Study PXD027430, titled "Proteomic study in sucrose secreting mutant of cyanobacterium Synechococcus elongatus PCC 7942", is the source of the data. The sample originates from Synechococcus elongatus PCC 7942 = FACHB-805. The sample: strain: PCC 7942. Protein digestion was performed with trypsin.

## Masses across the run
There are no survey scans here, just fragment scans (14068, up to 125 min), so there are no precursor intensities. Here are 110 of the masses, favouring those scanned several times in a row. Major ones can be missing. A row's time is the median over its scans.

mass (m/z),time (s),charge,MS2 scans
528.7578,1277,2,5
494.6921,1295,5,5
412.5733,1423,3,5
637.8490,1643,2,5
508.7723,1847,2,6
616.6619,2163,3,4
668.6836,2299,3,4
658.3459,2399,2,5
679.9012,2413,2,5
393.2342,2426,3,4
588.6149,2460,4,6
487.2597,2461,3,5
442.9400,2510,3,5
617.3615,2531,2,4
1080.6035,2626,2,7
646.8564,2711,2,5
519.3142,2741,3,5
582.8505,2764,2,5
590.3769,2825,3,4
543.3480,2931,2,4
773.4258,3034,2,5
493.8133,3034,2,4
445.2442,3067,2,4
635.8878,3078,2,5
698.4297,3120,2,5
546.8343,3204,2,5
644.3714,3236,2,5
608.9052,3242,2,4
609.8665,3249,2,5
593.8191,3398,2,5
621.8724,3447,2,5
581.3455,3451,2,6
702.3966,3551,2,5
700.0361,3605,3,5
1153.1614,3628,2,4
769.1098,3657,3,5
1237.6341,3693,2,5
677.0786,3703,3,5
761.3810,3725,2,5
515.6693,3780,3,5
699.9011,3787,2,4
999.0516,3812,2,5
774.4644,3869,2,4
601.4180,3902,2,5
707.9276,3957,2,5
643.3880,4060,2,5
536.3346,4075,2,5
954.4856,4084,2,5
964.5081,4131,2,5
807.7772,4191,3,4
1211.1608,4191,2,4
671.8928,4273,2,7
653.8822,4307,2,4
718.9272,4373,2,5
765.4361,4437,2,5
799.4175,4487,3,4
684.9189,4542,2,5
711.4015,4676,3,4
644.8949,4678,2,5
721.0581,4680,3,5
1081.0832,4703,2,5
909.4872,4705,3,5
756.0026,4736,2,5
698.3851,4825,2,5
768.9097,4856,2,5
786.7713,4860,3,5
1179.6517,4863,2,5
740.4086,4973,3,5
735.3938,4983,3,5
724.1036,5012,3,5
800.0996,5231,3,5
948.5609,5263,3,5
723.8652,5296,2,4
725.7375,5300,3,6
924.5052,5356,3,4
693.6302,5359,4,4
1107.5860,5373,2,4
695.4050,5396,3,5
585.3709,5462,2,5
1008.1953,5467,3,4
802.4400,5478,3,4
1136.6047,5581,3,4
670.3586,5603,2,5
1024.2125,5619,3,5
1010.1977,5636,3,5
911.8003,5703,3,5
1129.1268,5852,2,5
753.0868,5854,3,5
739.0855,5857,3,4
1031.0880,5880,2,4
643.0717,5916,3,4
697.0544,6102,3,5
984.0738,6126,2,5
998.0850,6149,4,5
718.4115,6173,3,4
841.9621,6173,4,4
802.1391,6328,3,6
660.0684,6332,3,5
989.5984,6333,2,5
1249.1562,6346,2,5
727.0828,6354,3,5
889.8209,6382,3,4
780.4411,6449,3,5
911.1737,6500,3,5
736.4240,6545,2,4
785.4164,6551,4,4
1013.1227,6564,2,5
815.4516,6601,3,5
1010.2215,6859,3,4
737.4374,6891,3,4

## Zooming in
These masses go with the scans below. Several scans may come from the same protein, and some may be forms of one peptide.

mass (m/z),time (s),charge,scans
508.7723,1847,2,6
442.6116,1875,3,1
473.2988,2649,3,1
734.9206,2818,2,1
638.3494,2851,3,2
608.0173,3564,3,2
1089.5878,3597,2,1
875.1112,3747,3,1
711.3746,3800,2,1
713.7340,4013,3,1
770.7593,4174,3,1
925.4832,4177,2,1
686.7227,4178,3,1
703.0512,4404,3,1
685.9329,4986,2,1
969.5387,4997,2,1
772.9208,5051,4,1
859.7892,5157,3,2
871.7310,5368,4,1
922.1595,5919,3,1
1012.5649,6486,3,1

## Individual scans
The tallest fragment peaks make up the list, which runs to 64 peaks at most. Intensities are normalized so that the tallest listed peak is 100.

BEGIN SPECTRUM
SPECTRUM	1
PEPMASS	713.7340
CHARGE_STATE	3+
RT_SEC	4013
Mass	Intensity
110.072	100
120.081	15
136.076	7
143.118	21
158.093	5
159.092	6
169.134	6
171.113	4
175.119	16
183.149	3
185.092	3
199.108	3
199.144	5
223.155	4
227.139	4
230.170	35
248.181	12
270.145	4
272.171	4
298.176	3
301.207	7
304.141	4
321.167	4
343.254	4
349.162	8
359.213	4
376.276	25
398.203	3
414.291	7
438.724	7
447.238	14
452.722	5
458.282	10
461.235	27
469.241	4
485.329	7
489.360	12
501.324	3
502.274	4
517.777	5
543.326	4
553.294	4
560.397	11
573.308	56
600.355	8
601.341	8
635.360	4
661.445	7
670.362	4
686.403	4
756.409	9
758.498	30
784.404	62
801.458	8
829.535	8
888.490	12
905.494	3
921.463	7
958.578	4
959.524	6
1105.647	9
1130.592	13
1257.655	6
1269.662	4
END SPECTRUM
Best hit: [TMT6plex]-LDDPNHIFEAPTALK[TMT6plex], 99%
Protein: Tyrosine--tRNA ligase (tyrS, Q31K19)
Annotated peaks: 376.276 y1 | 489.360 y2 | 560.397 y3 | 661.445 y4 | 758.498 y5 | 829.535 y6 | 958.578 y7 | 1105.647 y8 | 343.254 b1 | 458.282 b2 | 573.308 b3 | 670.362 b4 | 784.404 b5 | 921.463 b6 | 461.235 b6^2 | 517.777 b7^2 | 452.722 b6-NH3^2 | 756.409 a5 | 171.113 int(PT-CO) | 199.108 int(PT) | 270.145 int(APT) | 349.162 int(PNH) | 110.072 imm. H | 120.081 imm. F | 230.170 cleaved tag

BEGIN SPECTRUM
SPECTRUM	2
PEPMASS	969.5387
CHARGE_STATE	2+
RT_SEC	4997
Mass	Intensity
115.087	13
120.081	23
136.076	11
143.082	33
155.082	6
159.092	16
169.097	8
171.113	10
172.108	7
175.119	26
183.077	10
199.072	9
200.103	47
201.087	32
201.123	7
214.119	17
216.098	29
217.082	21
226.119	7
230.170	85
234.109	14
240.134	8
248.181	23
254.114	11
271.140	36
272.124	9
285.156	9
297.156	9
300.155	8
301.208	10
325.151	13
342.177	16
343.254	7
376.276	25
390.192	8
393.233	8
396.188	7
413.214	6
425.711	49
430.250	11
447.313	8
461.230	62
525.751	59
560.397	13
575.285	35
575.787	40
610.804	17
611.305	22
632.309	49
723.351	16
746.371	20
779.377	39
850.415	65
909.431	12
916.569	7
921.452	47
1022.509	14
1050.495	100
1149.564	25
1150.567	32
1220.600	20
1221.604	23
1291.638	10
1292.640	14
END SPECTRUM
Best hit: [TMT6plex]-YNSEWLAGLDLAK[TMT6plex], 90%
Protein: Tyrosine--tRNA ligase (tyrS, Q31K19)
Annotated peaks: 376.276 y1 | 447.313 y2 | 560.397 y3 | 916.569 y7 | 393.233 b1 | 723.351 b4 | 909.431 b5 | 1022.509 b6 | 1150.567 b8 | 136.076 imm. Y | 159.092 imm. W | 230.170 cleaved tag
Probable co-eluting peptide: [TMT6plex]-AESDFAAEVAAQAAAAQS [z=2] - 234.109 y2 | 430.250 b2 | 632.309 b4 | 779.377 b5 | 850.415 b6 | 921.452 b7 | 1050.495 b8 | 1149.564 b9 | 1220.600 b10 | 1291.638 b11

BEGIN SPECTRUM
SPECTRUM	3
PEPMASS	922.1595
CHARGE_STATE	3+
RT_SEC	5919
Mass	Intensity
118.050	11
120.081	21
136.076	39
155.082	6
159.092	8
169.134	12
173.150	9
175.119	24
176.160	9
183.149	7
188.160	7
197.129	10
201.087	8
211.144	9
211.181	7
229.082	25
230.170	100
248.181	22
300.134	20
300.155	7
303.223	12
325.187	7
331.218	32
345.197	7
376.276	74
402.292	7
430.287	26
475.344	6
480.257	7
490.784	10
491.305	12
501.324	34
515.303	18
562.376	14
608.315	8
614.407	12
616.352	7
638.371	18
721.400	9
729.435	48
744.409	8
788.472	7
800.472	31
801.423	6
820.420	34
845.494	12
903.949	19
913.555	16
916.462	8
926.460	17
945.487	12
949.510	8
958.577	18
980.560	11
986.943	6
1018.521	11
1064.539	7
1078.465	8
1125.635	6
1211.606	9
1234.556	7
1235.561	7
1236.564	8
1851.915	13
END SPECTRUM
Best hit: [TMT6plex]-YSSQLAQMQGLIGNVESQLAEIR, 50%
Annotated peaks: 175.119 y1 | 729.435 y6 | 945.487 y8 | 608.315 y11^2 | 721.400 y13^2 | 480.257 b2 | 916.462 p-NH3^3 | 136.076 imm. Y | 230.170 cleaved tag

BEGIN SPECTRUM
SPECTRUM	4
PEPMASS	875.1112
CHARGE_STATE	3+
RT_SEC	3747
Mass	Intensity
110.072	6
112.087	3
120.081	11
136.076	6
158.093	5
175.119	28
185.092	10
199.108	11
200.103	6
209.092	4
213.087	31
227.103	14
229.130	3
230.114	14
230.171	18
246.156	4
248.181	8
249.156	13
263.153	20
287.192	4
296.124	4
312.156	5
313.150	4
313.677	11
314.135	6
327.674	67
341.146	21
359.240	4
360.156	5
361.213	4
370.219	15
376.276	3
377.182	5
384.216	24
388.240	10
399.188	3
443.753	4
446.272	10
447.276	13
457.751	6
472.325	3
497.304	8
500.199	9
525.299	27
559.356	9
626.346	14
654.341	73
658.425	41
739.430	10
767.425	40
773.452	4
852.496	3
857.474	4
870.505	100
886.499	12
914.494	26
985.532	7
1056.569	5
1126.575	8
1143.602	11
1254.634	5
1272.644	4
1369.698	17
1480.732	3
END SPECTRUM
Best hit: [TMT6plex]-GTHEIFPDQPESADPDVSLLAR, 99%
Protein: Tyrosine--tRNA ligase (tyrS, Q31K19)
Annotated peaks: 175.119 y1 | 246.156 y2 | 359.240 y3 | 472.325 y4 | 559.356 y5 | 658.425 y6 | 773.452 y7 | 870.505 y8 | 985.532 y9 | 1056.569 y10 | 1143.602 y11 | 1272.644 y12 | 1369.698 y13 | 287.192 b1 | 388.240 b2 | 525.299 b3 | 263.153 b3^2 | 654.341 b4 | 327.674 b4^2 | 767.425 b5 | 384.216 b5^2 | 914.494 b6 | 457.751 b6^2 | 1126.575 b8 | 1254.634 b9 | 1480.732 b11 | 158.093 y1-NH3 | 229.130 y2-NH3 | 852.496 y8-H2O | 497.304 a3 | 626.346 a4 | 739.430 a5 | 886.499 a6 | 185.092 int(PD-CO) | 199.108 int(PE-CO) | 209.092 int(PE-H2O) | 213.087 int(PD) | 227.103 int(PE) | 296.124 int(PES-H2O) | 312.156 int(PDV) | 314.135 int(PES) | 341.146 int(PDQ) | 360.156 int(FPD) | 399.188 int(PDVS) | 500.199 int(PESAD) | 110.072 imm. H | 112.087 imm. R-NH3 | 120.081 imm. F | 230.171 cleaved tag

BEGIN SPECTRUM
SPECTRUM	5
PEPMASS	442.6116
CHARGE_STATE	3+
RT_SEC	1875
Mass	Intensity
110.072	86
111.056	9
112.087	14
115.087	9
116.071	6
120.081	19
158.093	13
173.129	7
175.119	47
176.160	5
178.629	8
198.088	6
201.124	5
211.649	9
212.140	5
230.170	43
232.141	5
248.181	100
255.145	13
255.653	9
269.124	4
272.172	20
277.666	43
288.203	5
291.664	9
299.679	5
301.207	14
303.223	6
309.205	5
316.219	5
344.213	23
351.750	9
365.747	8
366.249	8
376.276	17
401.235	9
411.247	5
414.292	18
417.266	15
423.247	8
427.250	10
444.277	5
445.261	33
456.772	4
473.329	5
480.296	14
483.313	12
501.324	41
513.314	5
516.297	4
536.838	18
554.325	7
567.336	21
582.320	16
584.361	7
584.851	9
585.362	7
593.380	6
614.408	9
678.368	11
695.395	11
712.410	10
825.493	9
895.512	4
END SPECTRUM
Best hit: [TMT6plex]-ALSLQGVRPR, 99%
Protein: SbsA Ig-like domain-containing protein (Synpcc7942_1947, Q31LU2)
Annotated peaks: 175.119 y1 | 272.172 y2 | 584.361 y5 | 456.772 y8^2 | 513.314 y9^2 | 301.207 b1 | 414.292 b2 | 501.324 b3 | 614.408 b4 | 158.093 y1-NH3 | 255.145 y2-NH3 | 411.247 y3-NH3 | 567.336 y5-NH3 | 695.395 y6-NH3 | 895.512 y8-NH3 | 483.313 b3-H2O | 473.329 a3 | 112.087 imm. R-NH3 | 230.170 cleaved tag

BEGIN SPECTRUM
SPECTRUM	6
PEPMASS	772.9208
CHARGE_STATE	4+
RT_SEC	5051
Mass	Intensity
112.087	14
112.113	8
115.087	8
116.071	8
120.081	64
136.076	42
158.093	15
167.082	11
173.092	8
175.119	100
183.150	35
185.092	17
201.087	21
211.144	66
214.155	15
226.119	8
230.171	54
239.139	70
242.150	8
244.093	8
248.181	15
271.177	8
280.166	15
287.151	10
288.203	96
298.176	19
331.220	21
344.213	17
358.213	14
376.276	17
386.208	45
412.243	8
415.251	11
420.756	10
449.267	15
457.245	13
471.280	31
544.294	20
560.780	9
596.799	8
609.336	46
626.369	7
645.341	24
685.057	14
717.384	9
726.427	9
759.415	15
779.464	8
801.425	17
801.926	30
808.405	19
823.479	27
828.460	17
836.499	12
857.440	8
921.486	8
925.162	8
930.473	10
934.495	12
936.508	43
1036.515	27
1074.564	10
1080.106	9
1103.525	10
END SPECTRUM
Best hit: [TMT6plex]-NAETYLDQLRPILDFETPGRLEIR, 99%
Protein: Tyrosine--tRNA ligase (tyrS, Q31K19)
Annotated peaks: 175.119 y1 | 288.203 y2 | 420.756 y7^2 | 471.280 y8^2 | 609.336 y10^2 | 828.460 y14^2 | 685.057 y17^3 | 344.213 b1 | 415.251 b2 | 544.294 b3 | 645.341 b4 | 808.405 b5 | 921.486 b6 | 1036.515 b7 | 717.384 b10^2 | 936.508 b14^2 | 1074.564 b16^2 | 934.495 b22^3 | 158.093 y1-NH3 | 271.177 y2-NH3 | 726.427 y6-NH3 | 823.479 y7-NH3 | 412.243 y7-NH3^2 | 173.092 int(AE-CO) | 183.150 int(PI-CO) | 201.087 int(AE) | 211.144 int(PI) | 214.155 int(QL-CO) | 242.150 int(QL) | 244.093 int(DQ) | 112.087 imm. R-NH3 | 120.081 imm. F | 136.076 imm. Y | 230.171 cleaved tag

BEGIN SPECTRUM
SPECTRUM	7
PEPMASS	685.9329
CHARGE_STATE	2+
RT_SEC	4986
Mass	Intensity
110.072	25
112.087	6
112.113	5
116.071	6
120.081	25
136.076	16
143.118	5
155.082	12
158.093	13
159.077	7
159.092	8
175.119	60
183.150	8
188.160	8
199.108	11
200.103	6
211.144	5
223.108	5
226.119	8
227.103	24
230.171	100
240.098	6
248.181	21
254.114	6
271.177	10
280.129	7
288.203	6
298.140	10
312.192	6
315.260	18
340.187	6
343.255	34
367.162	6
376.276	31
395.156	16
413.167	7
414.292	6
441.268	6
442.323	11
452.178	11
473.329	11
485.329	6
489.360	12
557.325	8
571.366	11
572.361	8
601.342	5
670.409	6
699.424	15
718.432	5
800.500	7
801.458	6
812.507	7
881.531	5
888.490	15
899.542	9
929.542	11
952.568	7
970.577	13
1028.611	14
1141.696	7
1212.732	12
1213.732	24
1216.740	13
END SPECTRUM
Best hit: [TMT6plex]-LVEQLSAILR, 99%
Protein: Exopolyphosphatase (Synpcc7942_1965, Q31LS4)
Annotated peaks: 175.119 y1 | 288.203 y2 | 800.500 y7 | 929.542 y8 | 1028.611 y9 | 343.255 b1 | 442.323 b2 | 571.366 b3 | 699.424 b4 | 812.507 b5 | 899.542 b6 | 970.577 b7 | 158.093 y1-NH3 | 271.177 y2-NH3 | 881.531 b6-H2O | 952.568 b7-H2O | 315.260 a1 | 112.087 imm. R-NH3 | 230.171 cleaved tag

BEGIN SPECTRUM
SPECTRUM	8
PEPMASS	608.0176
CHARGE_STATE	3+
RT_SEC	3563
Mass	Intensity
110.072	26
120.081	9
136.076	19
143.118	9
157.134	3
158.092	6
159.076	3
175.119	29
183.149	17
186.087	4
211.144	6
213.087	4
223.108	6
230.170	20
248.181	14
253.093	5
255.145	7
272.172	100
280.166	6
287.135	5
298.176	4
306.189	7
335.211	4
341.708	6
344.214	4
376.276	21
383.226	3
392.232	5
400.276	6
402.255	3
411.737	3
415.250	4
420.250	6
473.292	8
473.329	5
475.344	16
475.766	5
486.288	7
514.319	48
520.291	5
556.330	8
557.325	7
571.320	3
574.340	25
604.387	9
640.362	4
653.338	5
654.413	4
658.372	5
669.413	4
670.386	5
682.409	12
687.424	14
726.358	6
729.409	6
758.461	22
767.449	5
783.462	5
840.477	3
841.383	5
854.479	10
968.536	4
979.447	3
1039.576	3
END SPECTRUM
Best hit: [TMT6plex]-GINPATGQAIVAIDPR, 99%
Protein: GDP-mannose 4,6-dehydratase (gmd, Q31NJ7)
Annotated peaks: 175.119 y1 | 272.172 y2 | 571.320 y5 | 670.386 y6 | 400.276 b2 | 514.319 b3 | 682.409 b5 | 783.462 b6 | 840.477 b7 | 968.536 b8 | 1039.576 b9 | 158.092 y1-NH3 | 255.145 y2-NH3 | 654.413 a5 | 287.135 int(TGQ) | 230.170 cleaved tag

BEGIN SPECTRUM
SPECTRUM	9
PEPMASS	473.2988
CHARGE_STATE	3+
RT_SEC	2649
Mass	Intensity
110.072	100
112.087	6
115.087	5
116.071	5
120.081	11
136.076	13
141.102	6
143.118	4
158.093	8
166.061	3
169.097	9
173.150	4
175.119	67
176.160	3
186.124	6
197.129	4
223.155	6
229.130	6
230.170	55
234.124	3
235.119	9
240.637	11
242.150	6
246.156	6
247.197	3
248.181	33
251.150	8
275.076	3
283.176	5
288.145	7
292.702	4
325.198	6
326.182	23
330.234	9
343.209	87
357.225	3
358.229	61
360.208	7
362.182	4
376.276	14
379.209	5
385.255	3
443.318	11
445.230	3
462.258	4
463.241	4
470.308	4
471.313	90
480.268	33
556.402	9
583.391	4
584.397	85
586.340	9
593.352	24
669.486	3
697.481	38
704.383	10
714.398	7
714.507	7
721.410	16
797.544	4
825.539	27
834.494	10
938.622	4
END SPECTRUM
Best hit: [TMT6plex]-QLLLQLHPAR, 99%
Protein: Exopolyphosphatase (Synpcc7942_1965, Q31LS4)
Annotated peaks: 175.119 y1 | 246.156 y2 | 343.209 y3 | 480.268 y4 | 240.637 y4^2 | 593.352 y5 | 721.410 y6 | 834.494 y7 | 358.229 b1 | 471.313 b2 | 584.397 b3 | 697.481 b4 | 825.539 b5 | 938.622 b6 | 158.093 y1-NH3 | 229.130 y2-NH3 | 325.198 y3-H2O | 326.182 y3-NH3 | 462.258 y4-H2O | 463.241 y4-NH3 | 704.383 y6-NH3 | 330.234 a1 | 443.318 a2 | 556.402 a3 | 669.486 a4 | 797.544 a5 | 141.102 int(PA-CO) | 169.097 int(PA) | 223.155 int(LH-CO) | 235.119 int(HP) | 242.150 int(LQ) | 251.150 int(LH) | 379.209 int(QLH) | 110.072 imm. H | 112.087 imm. R-NH3 | 230.170 cleaved tag

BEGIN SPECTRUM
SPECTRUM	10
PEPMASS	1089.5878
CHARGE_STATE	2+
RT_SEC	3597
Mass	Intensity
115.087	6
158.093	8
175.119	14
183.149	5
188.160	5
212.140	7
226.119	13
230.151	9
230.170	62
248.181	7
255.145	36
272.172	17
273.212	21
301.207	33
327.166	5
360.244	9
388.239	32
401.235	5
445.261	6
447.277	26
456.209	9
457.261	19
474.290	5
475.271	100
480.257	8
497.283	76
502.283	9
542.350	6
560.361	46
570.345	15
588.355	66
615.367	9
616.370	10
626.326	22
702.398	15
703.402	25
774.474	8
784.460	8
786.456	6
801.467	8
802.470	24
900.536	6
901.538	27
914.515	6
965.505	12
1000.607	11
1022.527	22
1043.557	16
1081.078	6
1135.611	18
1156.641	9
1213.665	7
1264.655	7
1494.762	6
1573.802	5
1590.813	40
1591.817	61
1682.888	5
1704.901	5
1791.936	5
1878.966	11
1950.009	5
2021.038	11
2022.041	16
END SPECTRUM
Best hit: [TMT6plex]-ASSLPTQELGPLEEPQPR, 99%
Protein: Telomere resolvase ResT/TelK catalytic domain-containing protein (sel0037, Q8GMQ5)
Annotated peaks: 175.119 y1 | 272.172 y2 | 497.283 y4 | 626.326 y5 | 965.505 y8 | 1022.527 y9 | 1135.611 y10 | 1264.655 y11 | 1590.813 y14 | 301.207 b1 | 388.239 b2 | 475.271 b3 | 588.355 b4 | 786.456 b6 | 914.515 b7 | 1043.557 b8 | 1156.641 b9 | 1213.665 b10 | 158.093 y1-NH3 | 255.145 y2-NH3 | 480.257 y4-NH3 | 457.261 b3-H2O | 570.345 b4-H2O | 273.212 a1 | 360.244 a2 | 447.277 a3 | 560.361 a4 | 1081.078 p-NH3^2 | 226.119 int(PQ) | 327.166 int(PTQ) | 456.209 int(PTQE) | 230.170 cleaved tag | 1591.817 y14 iso1

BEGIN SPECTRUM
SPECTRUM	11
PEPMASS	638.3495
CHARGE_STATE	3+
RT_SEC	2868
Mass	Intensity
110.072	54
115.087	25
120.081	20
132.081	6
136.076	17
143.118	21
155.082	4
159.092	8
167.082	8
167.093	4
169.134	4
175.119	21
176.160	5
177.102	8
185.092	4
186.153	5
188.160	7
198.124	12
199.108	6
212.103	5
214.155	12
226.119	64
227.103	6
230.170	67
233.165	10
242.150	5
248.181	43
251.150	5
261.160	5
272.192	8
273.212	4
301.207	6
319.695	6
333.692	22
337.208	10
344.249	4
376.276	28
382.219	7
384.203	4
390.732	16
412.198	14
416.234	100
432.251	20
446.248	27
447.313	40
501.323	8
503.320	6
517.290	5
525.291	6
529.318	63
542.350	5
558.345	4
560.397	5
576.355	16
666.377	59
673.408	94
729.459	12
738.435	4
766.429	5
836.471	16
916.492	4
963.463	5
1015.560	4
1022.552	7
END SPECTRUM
Best hit: [TMT6plex]-ADIHPQWYPEAK[TMT6plex], 99%
Protein: Large ribosomal subunit protein bL31 (rpmE, Q31L35)
Annotated peaks: 376.276 y1 | 447.313 y2 | 576.355 y3 | 673.408 y4 | 337.208 y4^2 | 836.471 y5 | 1022.552 y6 | 301.207 b1 | 416.234 b2 | 529.318 b3 | 666.377 b4 | 333.692 b4^2 | 382.219 b5^2 | 446.248 b6^2 | 558.345 y3-H2O | 273.212 a1 | 501.323 a3 | 198.124 int(PQ-CO) | 199.108 int(PE-CO) | 226.119 int(PQ) | 227.103 int(PE) | 251.150 int(IH) | 412.198 int(PQW) | 110.072 imm. H | 136.076 imm. Y | 159.092 imm. W | 230.170 cleaved tag

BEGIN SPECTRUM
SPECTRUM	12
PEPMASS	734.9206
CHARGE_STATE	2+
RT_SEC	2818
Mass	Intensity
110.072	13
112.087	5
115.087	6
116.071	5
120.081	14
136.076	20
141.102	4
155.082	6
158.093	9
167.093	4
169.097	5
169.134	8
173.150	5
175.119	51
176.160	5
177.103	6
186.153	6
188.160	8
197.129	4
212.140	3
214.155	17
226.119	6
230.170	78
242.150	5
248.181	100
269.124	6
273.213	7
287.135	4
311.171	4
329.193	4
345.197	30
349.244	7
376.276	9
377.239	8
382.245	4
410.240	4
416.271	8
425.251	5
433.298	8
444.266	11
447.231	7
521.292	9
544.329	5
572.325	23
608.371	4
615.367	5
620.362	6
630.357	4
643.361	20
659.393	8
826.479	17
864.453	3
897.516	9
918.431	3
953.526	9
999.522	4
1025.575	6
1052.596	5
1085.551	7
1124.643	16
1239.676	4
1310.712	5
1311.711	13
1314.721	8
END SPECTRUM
Best hit: [TMT6plex]-DVQAPVGGVLER, 99%
Protein: Hemolysin secretion protein-like (Synpcc7942_1904, Q31LY5)
Annotated peaks: 175.119 y1 | 630.357 y6 | 826.479 y8 | 897.516 y9 | 1025.575 y10 | 1124.643 y11 | 345.197 b1 | 444.266 b2 | 572.325 b3 | 643.361 b4 | 953.526 b8 | 1052.596 b9 | 158.093 y1-NH3 | 287.135 y2-NH3 | 416.271 a2 | 544.329 a3 | 615.367 a4 | 311.171 int(PVGG) | 410.240 int(PVGGV) | 112.087 imm. R-NH3 | 230.170 cleaved tag

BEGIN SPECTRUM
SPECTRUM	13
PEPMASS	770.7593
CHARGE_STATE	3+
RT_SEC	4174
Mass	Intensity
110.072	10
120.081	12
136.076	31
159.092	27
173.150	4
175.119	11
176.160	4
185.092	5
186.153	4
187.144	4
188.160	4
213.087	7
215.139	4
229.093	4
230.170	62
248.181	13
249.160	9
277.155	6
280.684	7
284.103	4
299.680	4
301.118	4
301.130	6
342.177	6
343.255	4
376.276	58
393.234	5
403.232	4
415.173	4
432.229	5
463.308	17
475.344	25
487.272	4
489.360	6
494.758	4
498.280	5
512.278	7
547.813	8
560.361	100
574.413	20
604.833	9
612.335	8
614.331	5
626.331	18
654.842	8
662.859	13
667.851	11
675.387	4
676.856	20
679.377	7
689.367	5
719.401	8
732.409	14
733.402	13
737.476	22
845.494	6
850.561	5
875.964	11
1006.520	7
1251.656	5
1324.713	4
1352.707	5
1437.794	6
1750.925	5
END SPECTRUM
Best hit: [TMT6plex]-YFRPTEVETLLGDPSK[TMT6plex], 90%
Protein: GDP-mannose 4,6-dehydratase (gmd, Q31NJ7)
Annotated peaks: 376.276 y1 | 463.308 y2 | 560.361 y3 | 280.684 y3^2 | 675.387 y4 | 732.409 y5 | 845.494 y6 | 393.234 b1 | 512.278 b6^2 | 1251.656 b8 | 626.331 b8^2 | 1352.707 b9 | 676.856 b9^2 | 733.402 b10^2 | 1750.925 b13 | 875.964 b13^2 | 679.377 b3-NH3 | 1006.520 b6-NH3 | 667.851 b9-H2O^2 | 1324.713 a9 | 185.092 int(PS) | 187.144 int(TL-CO) | 213.087 int(DP) | 215.139 int(TL) | 120.081 imm. F | 136.076 imm. Y | 230.170 cleaved tag

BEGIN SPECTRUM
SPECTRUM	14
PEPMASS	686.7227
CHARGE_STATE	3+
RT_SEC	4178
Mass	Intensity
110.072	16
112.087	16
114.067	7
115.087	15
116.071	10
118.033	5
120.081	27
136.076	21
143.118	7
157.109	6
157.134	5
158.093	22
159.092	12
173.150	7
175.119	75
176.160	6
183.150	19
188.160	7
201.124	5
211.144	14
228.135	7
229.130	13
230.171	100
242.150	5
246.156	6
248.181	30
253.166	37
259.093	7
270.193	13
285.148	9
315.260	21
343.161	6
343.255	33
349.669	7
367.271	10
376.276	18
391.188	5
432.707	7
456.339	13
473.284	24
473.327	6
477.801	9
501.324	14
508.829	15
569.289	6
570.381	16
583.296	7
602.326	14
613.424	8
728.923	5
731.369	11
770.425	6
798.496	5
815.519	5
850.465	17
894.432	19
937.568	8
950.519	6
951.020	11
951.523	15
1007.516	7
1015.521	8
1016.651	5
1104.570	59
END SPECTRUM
Best hit: [TMT6plex]-ILNDLRPLYEEGGIAR, 99%
Protein: Hemolysin secretion protein-like (Synpcc7942_1904, Q31LY5)
Annotated peaks: 175.119 y1 | 246.156 y2 | 473.284 y5 | 602.326 y6 | 731.369 y7 | 894.432 y8 | 1007.516 y9 | 1104.570 y10 | 343.255 b1 | 456.339 b2 | 570.381 b3 | 798.496 b5 | 477.801 b6^2 | 728.923 b10^2 | 850.465 b13^2 | 157.109 y1-H2O | 158.093 y1-NH3 | 229.130 y2-NH3 | 937.568 b6-NH3 | 315.260 a1 | 183.150 int(PL-CO) | 211.144 int(PL) | 228.135 int(LN) | 242.150 int(GIA) | 259.093 int(EE) | 270.193 int(LR) | 343.161 int(LND) | 112.087 imm. R-NH3 | 136.076 imm. Y | 230.171 cleaved tag

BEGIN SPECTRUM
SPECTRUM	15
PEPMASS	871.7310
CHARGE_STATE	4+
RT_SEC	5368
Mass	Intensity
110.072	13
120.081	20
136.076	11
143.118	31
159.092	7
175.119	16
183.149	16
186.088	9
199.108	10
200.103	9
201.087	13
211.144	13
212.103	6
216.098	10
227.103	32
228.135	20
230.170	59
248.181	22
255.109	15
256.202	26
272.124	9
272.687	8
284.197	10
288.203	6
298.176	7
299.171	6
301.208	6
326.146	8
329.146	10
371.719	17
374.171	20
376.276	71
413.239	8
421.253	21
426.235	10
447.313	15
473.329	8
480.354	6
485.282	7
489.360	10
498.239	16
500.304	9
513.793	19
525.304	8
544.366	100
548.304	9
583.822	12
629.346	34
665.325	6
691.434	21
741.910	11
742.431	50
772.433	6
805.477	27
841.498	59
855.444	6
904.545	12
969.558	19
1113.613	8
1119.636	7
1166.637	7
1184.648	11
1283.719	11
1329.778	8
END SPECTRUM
Best hit: [TMT6plex]-AAQELVQGSAVQAEAVPEFPLSQVNFPAK[TMT6plex], 99%
Protein: Tyrosine--tRNA ligase (tyrS, Q31K19)
Annotated peaks: 376.276 y1 | 447.313 y2 | 544.366 y3 | 272.687 y3^2 | 691.434 y4 | 805.477 y5 | 904.545 y6 | 1119.636 y8 | 1329.778 y10 | 301.208 b1 | 500.304 b3 | 629.346 b4 | 742.431 b5 | 841.498 b6 | 969.558 b7 | 1113.613 b9 | 1184.648 b10 | 1283.719 b11 | 1166.637 b10-H2O | 183.149 int(PL-CO) | 186.088 int(QG) | 199.108 int(PE-CO) | 200.103 int(AQ) | 201.087 int(AE) | 211.144 int(PL) | 216.098 int(SQ) | 227.103 int(PE) | 228.135 int(VQ) | 272.124 int(AEA) | 298.176 int(PLS) | 299.171 int(AVQ) | 329.146 int(AQE) | 374.171 int(PEF) | 426.235 int(PLSQ) | 525.304 int(PLSQV) | 120.081 imm. F | 230.170 cleaved tag

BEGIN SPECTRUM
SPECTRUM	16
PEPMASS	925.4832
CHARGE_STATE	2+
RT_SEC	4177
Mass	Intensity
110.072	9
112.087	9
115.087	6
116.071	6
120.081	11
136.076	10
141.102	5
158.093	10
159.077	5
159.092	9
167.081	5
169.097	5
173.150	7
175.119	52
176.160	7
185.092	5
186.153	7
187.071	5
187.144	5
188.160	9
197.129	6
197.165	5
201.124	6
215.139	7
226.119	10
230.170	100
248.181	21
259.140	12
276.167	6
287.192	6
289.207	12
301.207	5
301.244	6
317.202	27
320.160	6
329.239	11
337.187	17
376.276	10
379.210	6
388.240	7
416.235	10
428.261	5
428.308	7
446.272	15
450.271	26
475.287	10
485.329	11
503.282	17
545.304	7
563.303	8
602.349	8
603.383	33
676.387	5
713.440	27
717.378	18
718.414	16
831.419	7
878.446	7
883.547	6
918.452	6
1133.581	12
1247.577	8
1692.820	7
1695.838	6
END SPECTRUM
Best hit: [TMT6plex]-SWVDNSVDDITLTR, 99%
Protein: Telomere resolvase ResT/TelK catalytic domain-containing protein (sel0037, Q8GMQ5)
Annotated peaks: 175.119 y1 | 276.167 y2 | 603.383 y5 | 718.414 y6 | 1133.581 y10 | 317.202 b1 | 503.282 b2 | 602.349 b3 | 717.378 b4 | 831.419 b5 | 918.452 b6 | 1247.577 b9 | 158.093 y1-NH3 | 259.140 y2-NH3 | 289.207 a1 | 475.287 a2 | 112.087 imm. R-NH3 | 159.092 imm. W | 230.170 cleaved tag

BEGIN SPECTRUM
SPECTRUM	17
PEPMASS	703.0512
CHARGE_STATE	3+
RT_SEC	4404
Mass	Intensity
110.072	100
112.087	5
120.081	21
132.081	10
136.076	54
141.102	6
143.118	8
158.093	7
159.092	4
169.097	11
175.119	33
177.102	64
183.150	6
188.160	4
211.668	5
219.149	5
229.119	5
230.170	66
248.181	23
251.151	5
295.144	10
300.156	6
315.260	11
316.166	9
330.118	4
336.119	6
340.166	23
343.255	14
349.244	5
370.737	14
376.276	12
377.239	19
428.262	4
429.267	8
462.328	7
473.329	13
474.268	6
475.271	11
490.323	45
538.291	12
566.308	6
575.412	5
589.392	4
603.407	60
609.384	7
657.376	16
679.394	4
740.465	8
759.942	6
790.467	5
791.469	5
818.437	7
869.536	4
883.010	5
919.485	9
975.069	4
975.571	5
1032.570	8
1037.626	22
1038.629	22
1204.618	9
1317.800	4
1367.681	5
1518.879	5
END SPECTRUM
Best hit: [TMT6plex]-FILHYGDLTDSTNLIR, 99%
Protein: GDP-mannose 4,6-dehydratase (gmd, Q31NJ7)
Annotated peaks: 175.119 y1 | 818.437 y7 | 919.485 y8 | 1032.570 y9 | 1204.618 y11 | 1367.681 y12 | 377.239 b1 | 490.323 b2 | 603.407 b3 | 740.465 b4 | 370.737 b4^2 | 538.291 b7^2 | 158.093 y1-NH3 | 349.244 a1 | 462.328 a2 | 575.412 a3 | 229.119 int(DL) | 251.151 int(LH) | 336.119 int(YGD) | 110.072 imm. H | 112.087 imm. R-NH3 | 120.081 imm. F | 136.076 imm. Y | 230.170 cleaved tag

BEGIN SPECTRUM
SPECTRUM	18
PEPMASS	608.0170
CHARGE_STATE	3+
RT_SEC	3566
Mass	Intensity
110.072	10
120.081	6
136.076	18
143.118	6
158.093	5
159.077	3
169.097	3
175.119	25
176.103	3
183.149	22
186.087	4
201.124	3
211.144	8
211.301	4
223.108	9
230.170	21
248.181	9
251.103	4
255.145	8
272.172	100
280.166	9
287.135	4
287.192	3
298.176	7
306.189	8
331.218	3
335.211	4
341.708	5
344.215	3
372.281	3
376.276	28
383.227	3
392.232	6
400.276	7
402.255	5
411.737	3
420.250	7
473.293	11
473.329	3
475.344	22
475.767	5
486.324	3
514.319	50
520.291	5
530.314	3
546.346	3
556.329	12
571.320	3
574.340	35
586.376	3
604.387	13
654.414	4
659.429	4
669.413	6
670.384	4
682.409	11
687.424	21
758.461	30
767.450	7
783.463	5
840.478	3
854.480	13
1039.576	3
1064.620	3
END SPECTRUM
Same precursor as scan 8 and at about the same time. The peaks in common include scan 8's b5, b6, b7, b9, y1, y2, y5 and y6.
Best hit: [TMT6plex]-GINPATGQAIVAIDPR, 99%
Protein: GDP-mannose 4,6-dehydratase (gmd, Q31NJ7)
Annotated peaks: 175.119 y1 | 272.172 y2 | 571.320 y5 | 670.384 y6 | 287.192 b1 | 400.276 b2 | 514.319 b3 | 682.409 b5 | 783.463 b6 | 840.478 b7 | 1039.576 b9 | 158.093 y1-NH3 | 255.145 y2-NH3 | 372.281 a2 | 486.324 a3 | 654.414 a5 | 287.135 int(TGQ) | 230.170 cleaved tag

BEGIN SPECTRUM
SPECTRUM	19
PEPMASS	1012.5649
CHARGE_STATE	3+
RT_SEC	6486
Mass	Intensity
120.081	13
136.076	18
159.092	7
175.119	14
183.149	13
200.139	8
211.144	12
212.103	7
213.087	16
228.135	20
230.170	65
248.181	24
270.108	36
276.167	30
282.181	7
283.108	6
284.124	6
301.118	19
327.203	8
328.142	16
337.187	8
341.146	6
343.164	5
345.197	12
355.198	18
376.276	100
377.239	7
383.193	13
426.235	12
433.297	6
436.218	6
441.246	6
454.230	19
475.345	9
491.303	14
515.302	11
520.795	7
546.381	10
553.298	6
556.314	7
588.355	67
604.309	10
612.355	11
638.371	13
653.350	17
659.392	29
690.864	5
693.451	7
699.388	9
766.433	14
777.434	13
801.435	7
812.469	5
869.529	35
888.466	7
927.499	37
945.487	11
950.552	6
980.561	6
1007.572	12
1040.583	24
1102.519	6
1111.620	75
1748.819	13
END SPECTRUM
Best hit: [TMT6plex]-EGPVSLDLAPDGLAVIFDQPIAPDK[TMT6plex], 90%
Protein: SbsA Ig-like domain-containing protein (Synpcc7942_1947, Q31LU2)
Annotated peaks: 376.276 y1 | 491.303 y2 | 588.355 y3 | 659.392 y4 | 869.529 y6 | 612.355 b4 | 699.388 b5 | 812.469 b6 | 927.499 b7 | 1040.583 b8 | 1111.620 b9 | 980.561 y7-NH3 | 270.108 int(PDG) | 282.181 int(LAP) | 284.124 int(APD) | 341.146 int(DQP) | 383.193 int(PDGL) | 454.230 int(DQPI) | 553.298 int(PDGLAV) | 120.081 imm. F | 230.170 cleaved tag

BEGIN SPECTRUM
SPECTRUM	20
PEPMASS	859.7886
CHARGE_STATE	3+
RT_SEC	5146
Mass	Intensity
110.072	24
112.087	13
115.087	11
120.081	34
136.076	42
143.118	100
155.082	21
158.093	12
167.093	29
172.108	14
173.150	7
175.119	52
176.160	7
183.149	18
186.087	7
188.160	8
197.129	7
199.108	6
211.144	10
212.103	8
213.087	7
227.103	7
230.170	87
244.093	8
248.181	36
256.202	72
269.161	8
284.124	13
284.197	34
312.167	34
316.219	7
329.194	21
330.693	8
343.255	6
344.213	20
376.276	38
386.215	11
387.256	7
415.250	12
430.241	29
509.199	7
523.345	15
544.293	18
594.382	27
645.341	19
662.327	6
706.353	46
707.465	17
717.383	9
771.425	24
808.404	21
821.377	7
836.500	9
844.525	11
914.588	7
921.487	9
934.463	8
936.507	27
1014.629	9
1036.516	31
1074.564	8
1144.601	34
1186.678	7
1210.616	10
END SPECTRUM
Relative to scan 6, this peptide measures about 511.31 Da lighter. Recurring here: scan 6's b4, b5, b6, b7, b10^2, b14^2, b16^2 and y1.
Best hit: [TMT6plex]-NAETYLDQLRPILDFETPGR, 99%
Protein: Tyrosine--tRNA ligase (tyrS, Q31K19)
Annotated peaks: 175.119 y1 | 329.194 y3 | 430.241 y4 | 706.353 y6 | 821.377 y7 | 934.463 y8 | 1144.601 y10 | 771.425 y13^2 | 344.213 b1 | 415.250 b2 | 544.293 b3 | 645.341 b4 | 808.404 b5 | 921.487 b6 | 1036.516 b7 | 717.383 b10^2 | 936.507 b14^2 | 1074.564 b16^2 | 158.093 y1-NH3 | 312.167 y3-NH3 | 316.219 a1 | 387.256 a2 | 155.082 int(PG) | 183.149 int(PI-CO) | 199.108 int(TP) | 211.144 int(PI) | 244.093 int(DQ) | 112.087 imm. R-NH3 | 120.081 imm. F | 136.076 imm. Y | 230.170 cleaved tag

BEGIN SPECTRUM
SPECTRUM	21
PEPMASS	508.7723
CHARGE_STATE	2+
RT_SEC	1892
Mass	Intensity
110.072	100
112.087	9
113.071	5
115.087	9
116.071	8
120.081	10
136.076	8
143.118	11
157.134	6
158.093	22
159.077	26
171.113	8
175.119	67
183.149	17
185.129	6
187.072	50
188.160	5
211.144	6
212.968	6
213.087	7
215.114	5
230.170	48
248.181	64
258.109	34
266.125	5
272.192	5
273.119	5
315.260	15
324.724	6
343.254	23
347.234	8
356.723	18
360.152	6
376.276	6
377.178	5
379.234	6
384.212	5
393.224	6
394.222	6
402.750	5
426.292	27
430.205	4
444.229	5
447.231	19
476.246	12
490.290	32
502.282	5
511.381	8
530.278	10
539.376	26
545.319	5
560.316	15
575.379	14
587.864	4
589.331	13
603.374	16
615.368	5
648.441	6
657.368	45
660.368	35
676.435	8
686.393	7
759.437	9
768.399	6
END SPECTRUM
Best hit: no peptide assigned

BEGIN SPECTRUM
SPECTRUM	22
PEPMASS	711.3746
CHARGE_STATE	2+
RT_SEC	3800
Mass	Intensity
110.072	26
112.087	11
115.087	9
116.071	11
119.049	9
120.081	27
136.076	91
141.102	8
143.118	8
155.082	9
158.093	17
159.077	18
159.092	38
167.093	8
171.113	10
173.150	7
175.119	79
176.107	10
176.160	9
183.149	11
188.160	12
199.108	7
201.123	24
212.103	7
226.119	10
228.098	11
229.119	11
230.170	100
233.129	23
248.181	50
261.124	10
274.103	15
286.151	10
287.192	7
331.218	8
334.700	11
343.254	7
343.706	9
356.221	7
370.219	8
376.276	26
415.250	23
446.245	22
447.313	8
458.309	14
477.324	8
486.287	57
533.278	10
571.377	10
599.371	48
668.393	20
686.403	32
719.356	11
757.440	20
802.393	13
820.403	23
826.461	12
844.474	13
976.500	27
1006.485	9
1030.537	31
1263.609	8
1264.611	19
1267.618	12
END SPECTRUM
Best hit: [TMT6plex]-TDSWTWLQR, 99%
Protein: Tyrosine--tRNA ligase (tyrS, Q31K19)
Annotated peaks: 175.119 y1 | 976.500 y7 | 331.218 b1 | 446.245 b2 | 533.278 b3 | 719.356 b4 | 820.403 b5 | 1006.485 b6 | 158.093 y1-NH3 | 286.151 y2-NH3 | 802.393 b5-H2O | 112.087 imm. R-NH3 | 159.092 imm. W | 230.170 cleaved tag

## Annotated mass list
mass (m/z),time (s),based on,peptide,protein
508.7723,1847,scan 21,unknown,-
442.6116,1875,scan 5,[TMT6plex]-ALSLQGVRPR,SbsA Ig-like domain-containing protein (Q31LU2)
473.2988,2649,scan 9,[TMT6plex]-QLLLQLHPAR,Exopolyphosphatase (Q31LS4)
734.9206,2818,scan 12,[TMT6plex]-DVQAPVGGVLER,Hemolysin secretion protein-like (Q31LY5)
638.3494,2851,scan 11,[TMT6plex]-ADIHPQWYPEAK[TMT6plex],rpmE
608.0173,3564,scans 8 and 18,[TMT6plex]-GINPATGQAIVAIDPR,gmd
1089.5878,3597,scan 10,[TMT6plex]-ASSLPTQELGPLEEPQPR,Telomere resolvase ResT/TelK catalytic domain-containing protein (Q8GMQ5)
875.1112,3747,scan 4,[TMT6plex]-GTHEIFPDQPESADPDVSLLAR,tyrS
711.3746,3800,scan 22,[TMT6plex]-TDSWTWLQR,tyrS
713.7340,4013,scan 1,[TMT6plex]-LDDPNHIFEAPTALK[TMT6plex],tyrS
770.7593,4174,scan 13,[TMT6plex]-YFRPTEVETLLGDPSK[TMT6plex],gmd
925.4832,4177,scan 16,[TMT6plex]-SWVDNSVDDITLTR,Telomere resolvase ResT/TelK catalytic domain-containing protein (Q8GMQ5)
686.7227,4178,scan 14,[TMT6plex]-ILNDLRPLYEEGGIAR,Hemolysin secretion protein-like (Q31LY5)
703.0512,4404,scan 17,[TMT6plex]-FILHYGDLTDSTNLIR,gmd
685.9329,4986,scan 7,[TMT6plex]-LVEQLSAILR,Exopolyphosphatase (Q31LS4)
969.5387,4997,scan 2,[TMT6plex]-YNSEWLAGLDLAK[TMT6plex],tyrS
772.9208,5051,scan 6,[TMT6plex]-NAETYLDQLRPILDFETPGRLEIR,tyrS
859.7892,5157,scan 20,[TMT6plex]-NAETYLDQLRPILDFETPGR,tyrS
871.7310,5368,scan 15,[TMT6plex]-AAQELVQGSAVQAEAVPEFPLSQVNFPAK[TMT6plex],tyrS
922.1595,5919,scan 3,[TMT6plex]-YSSQLAQMQGLIGNVESQLAEIR (uncertain),-
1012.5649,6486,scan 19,[TMT6plex]-EGPVSLDLAPDGLAVIFDQPIAPDK[TMT6plex],SbsA Ig-like domain-containing protein (Q31LU2)

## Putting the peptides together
- Scans 1, 2, 4, 6, 15, 20 and 22: 7 peptides of Tyrosine--tRNA ligase (tyrS, Q31K19). These scans cover residues 2-32, 106-142, 311-339 and 372-386 of its 402 residues.
- Scans 5 and 19: 2 peptides of SbsA Ig-like domain-containing protein (Synpcc7942_1947, Q31LU2). These scans cover residues 408-432 and 471-480 of its 483 residues.
- Scans 7 and 9: 2 peptides of Exopolyphosphatase (Synpcc7942_1965, Q31LS4). These scans cover residues 466-475 and 501-510 of its 549 residues.
- Scans 8, 13, 17 and 18: 3 peptides of GDP-mannose 4,6-dehydratase (gmd, Q31NJ7). These scans cover residues 59-74 and 286-317 of its 363 residues.
- Scans 10 and 16: 2 peptides of Telomere resolvase ResT/TelK catalytic domain-containing protein (sel0037, Q8GMQ5). These scans cover residues 46-59 and 130-147 of its 402 residues.
- Scans 12 and 14: 2 peptides of Hemolysin secretion protein-like (Synpcc7942_1904, Q31LY5). These scans cover residues 78-89 and 198-213 of its 441 residues.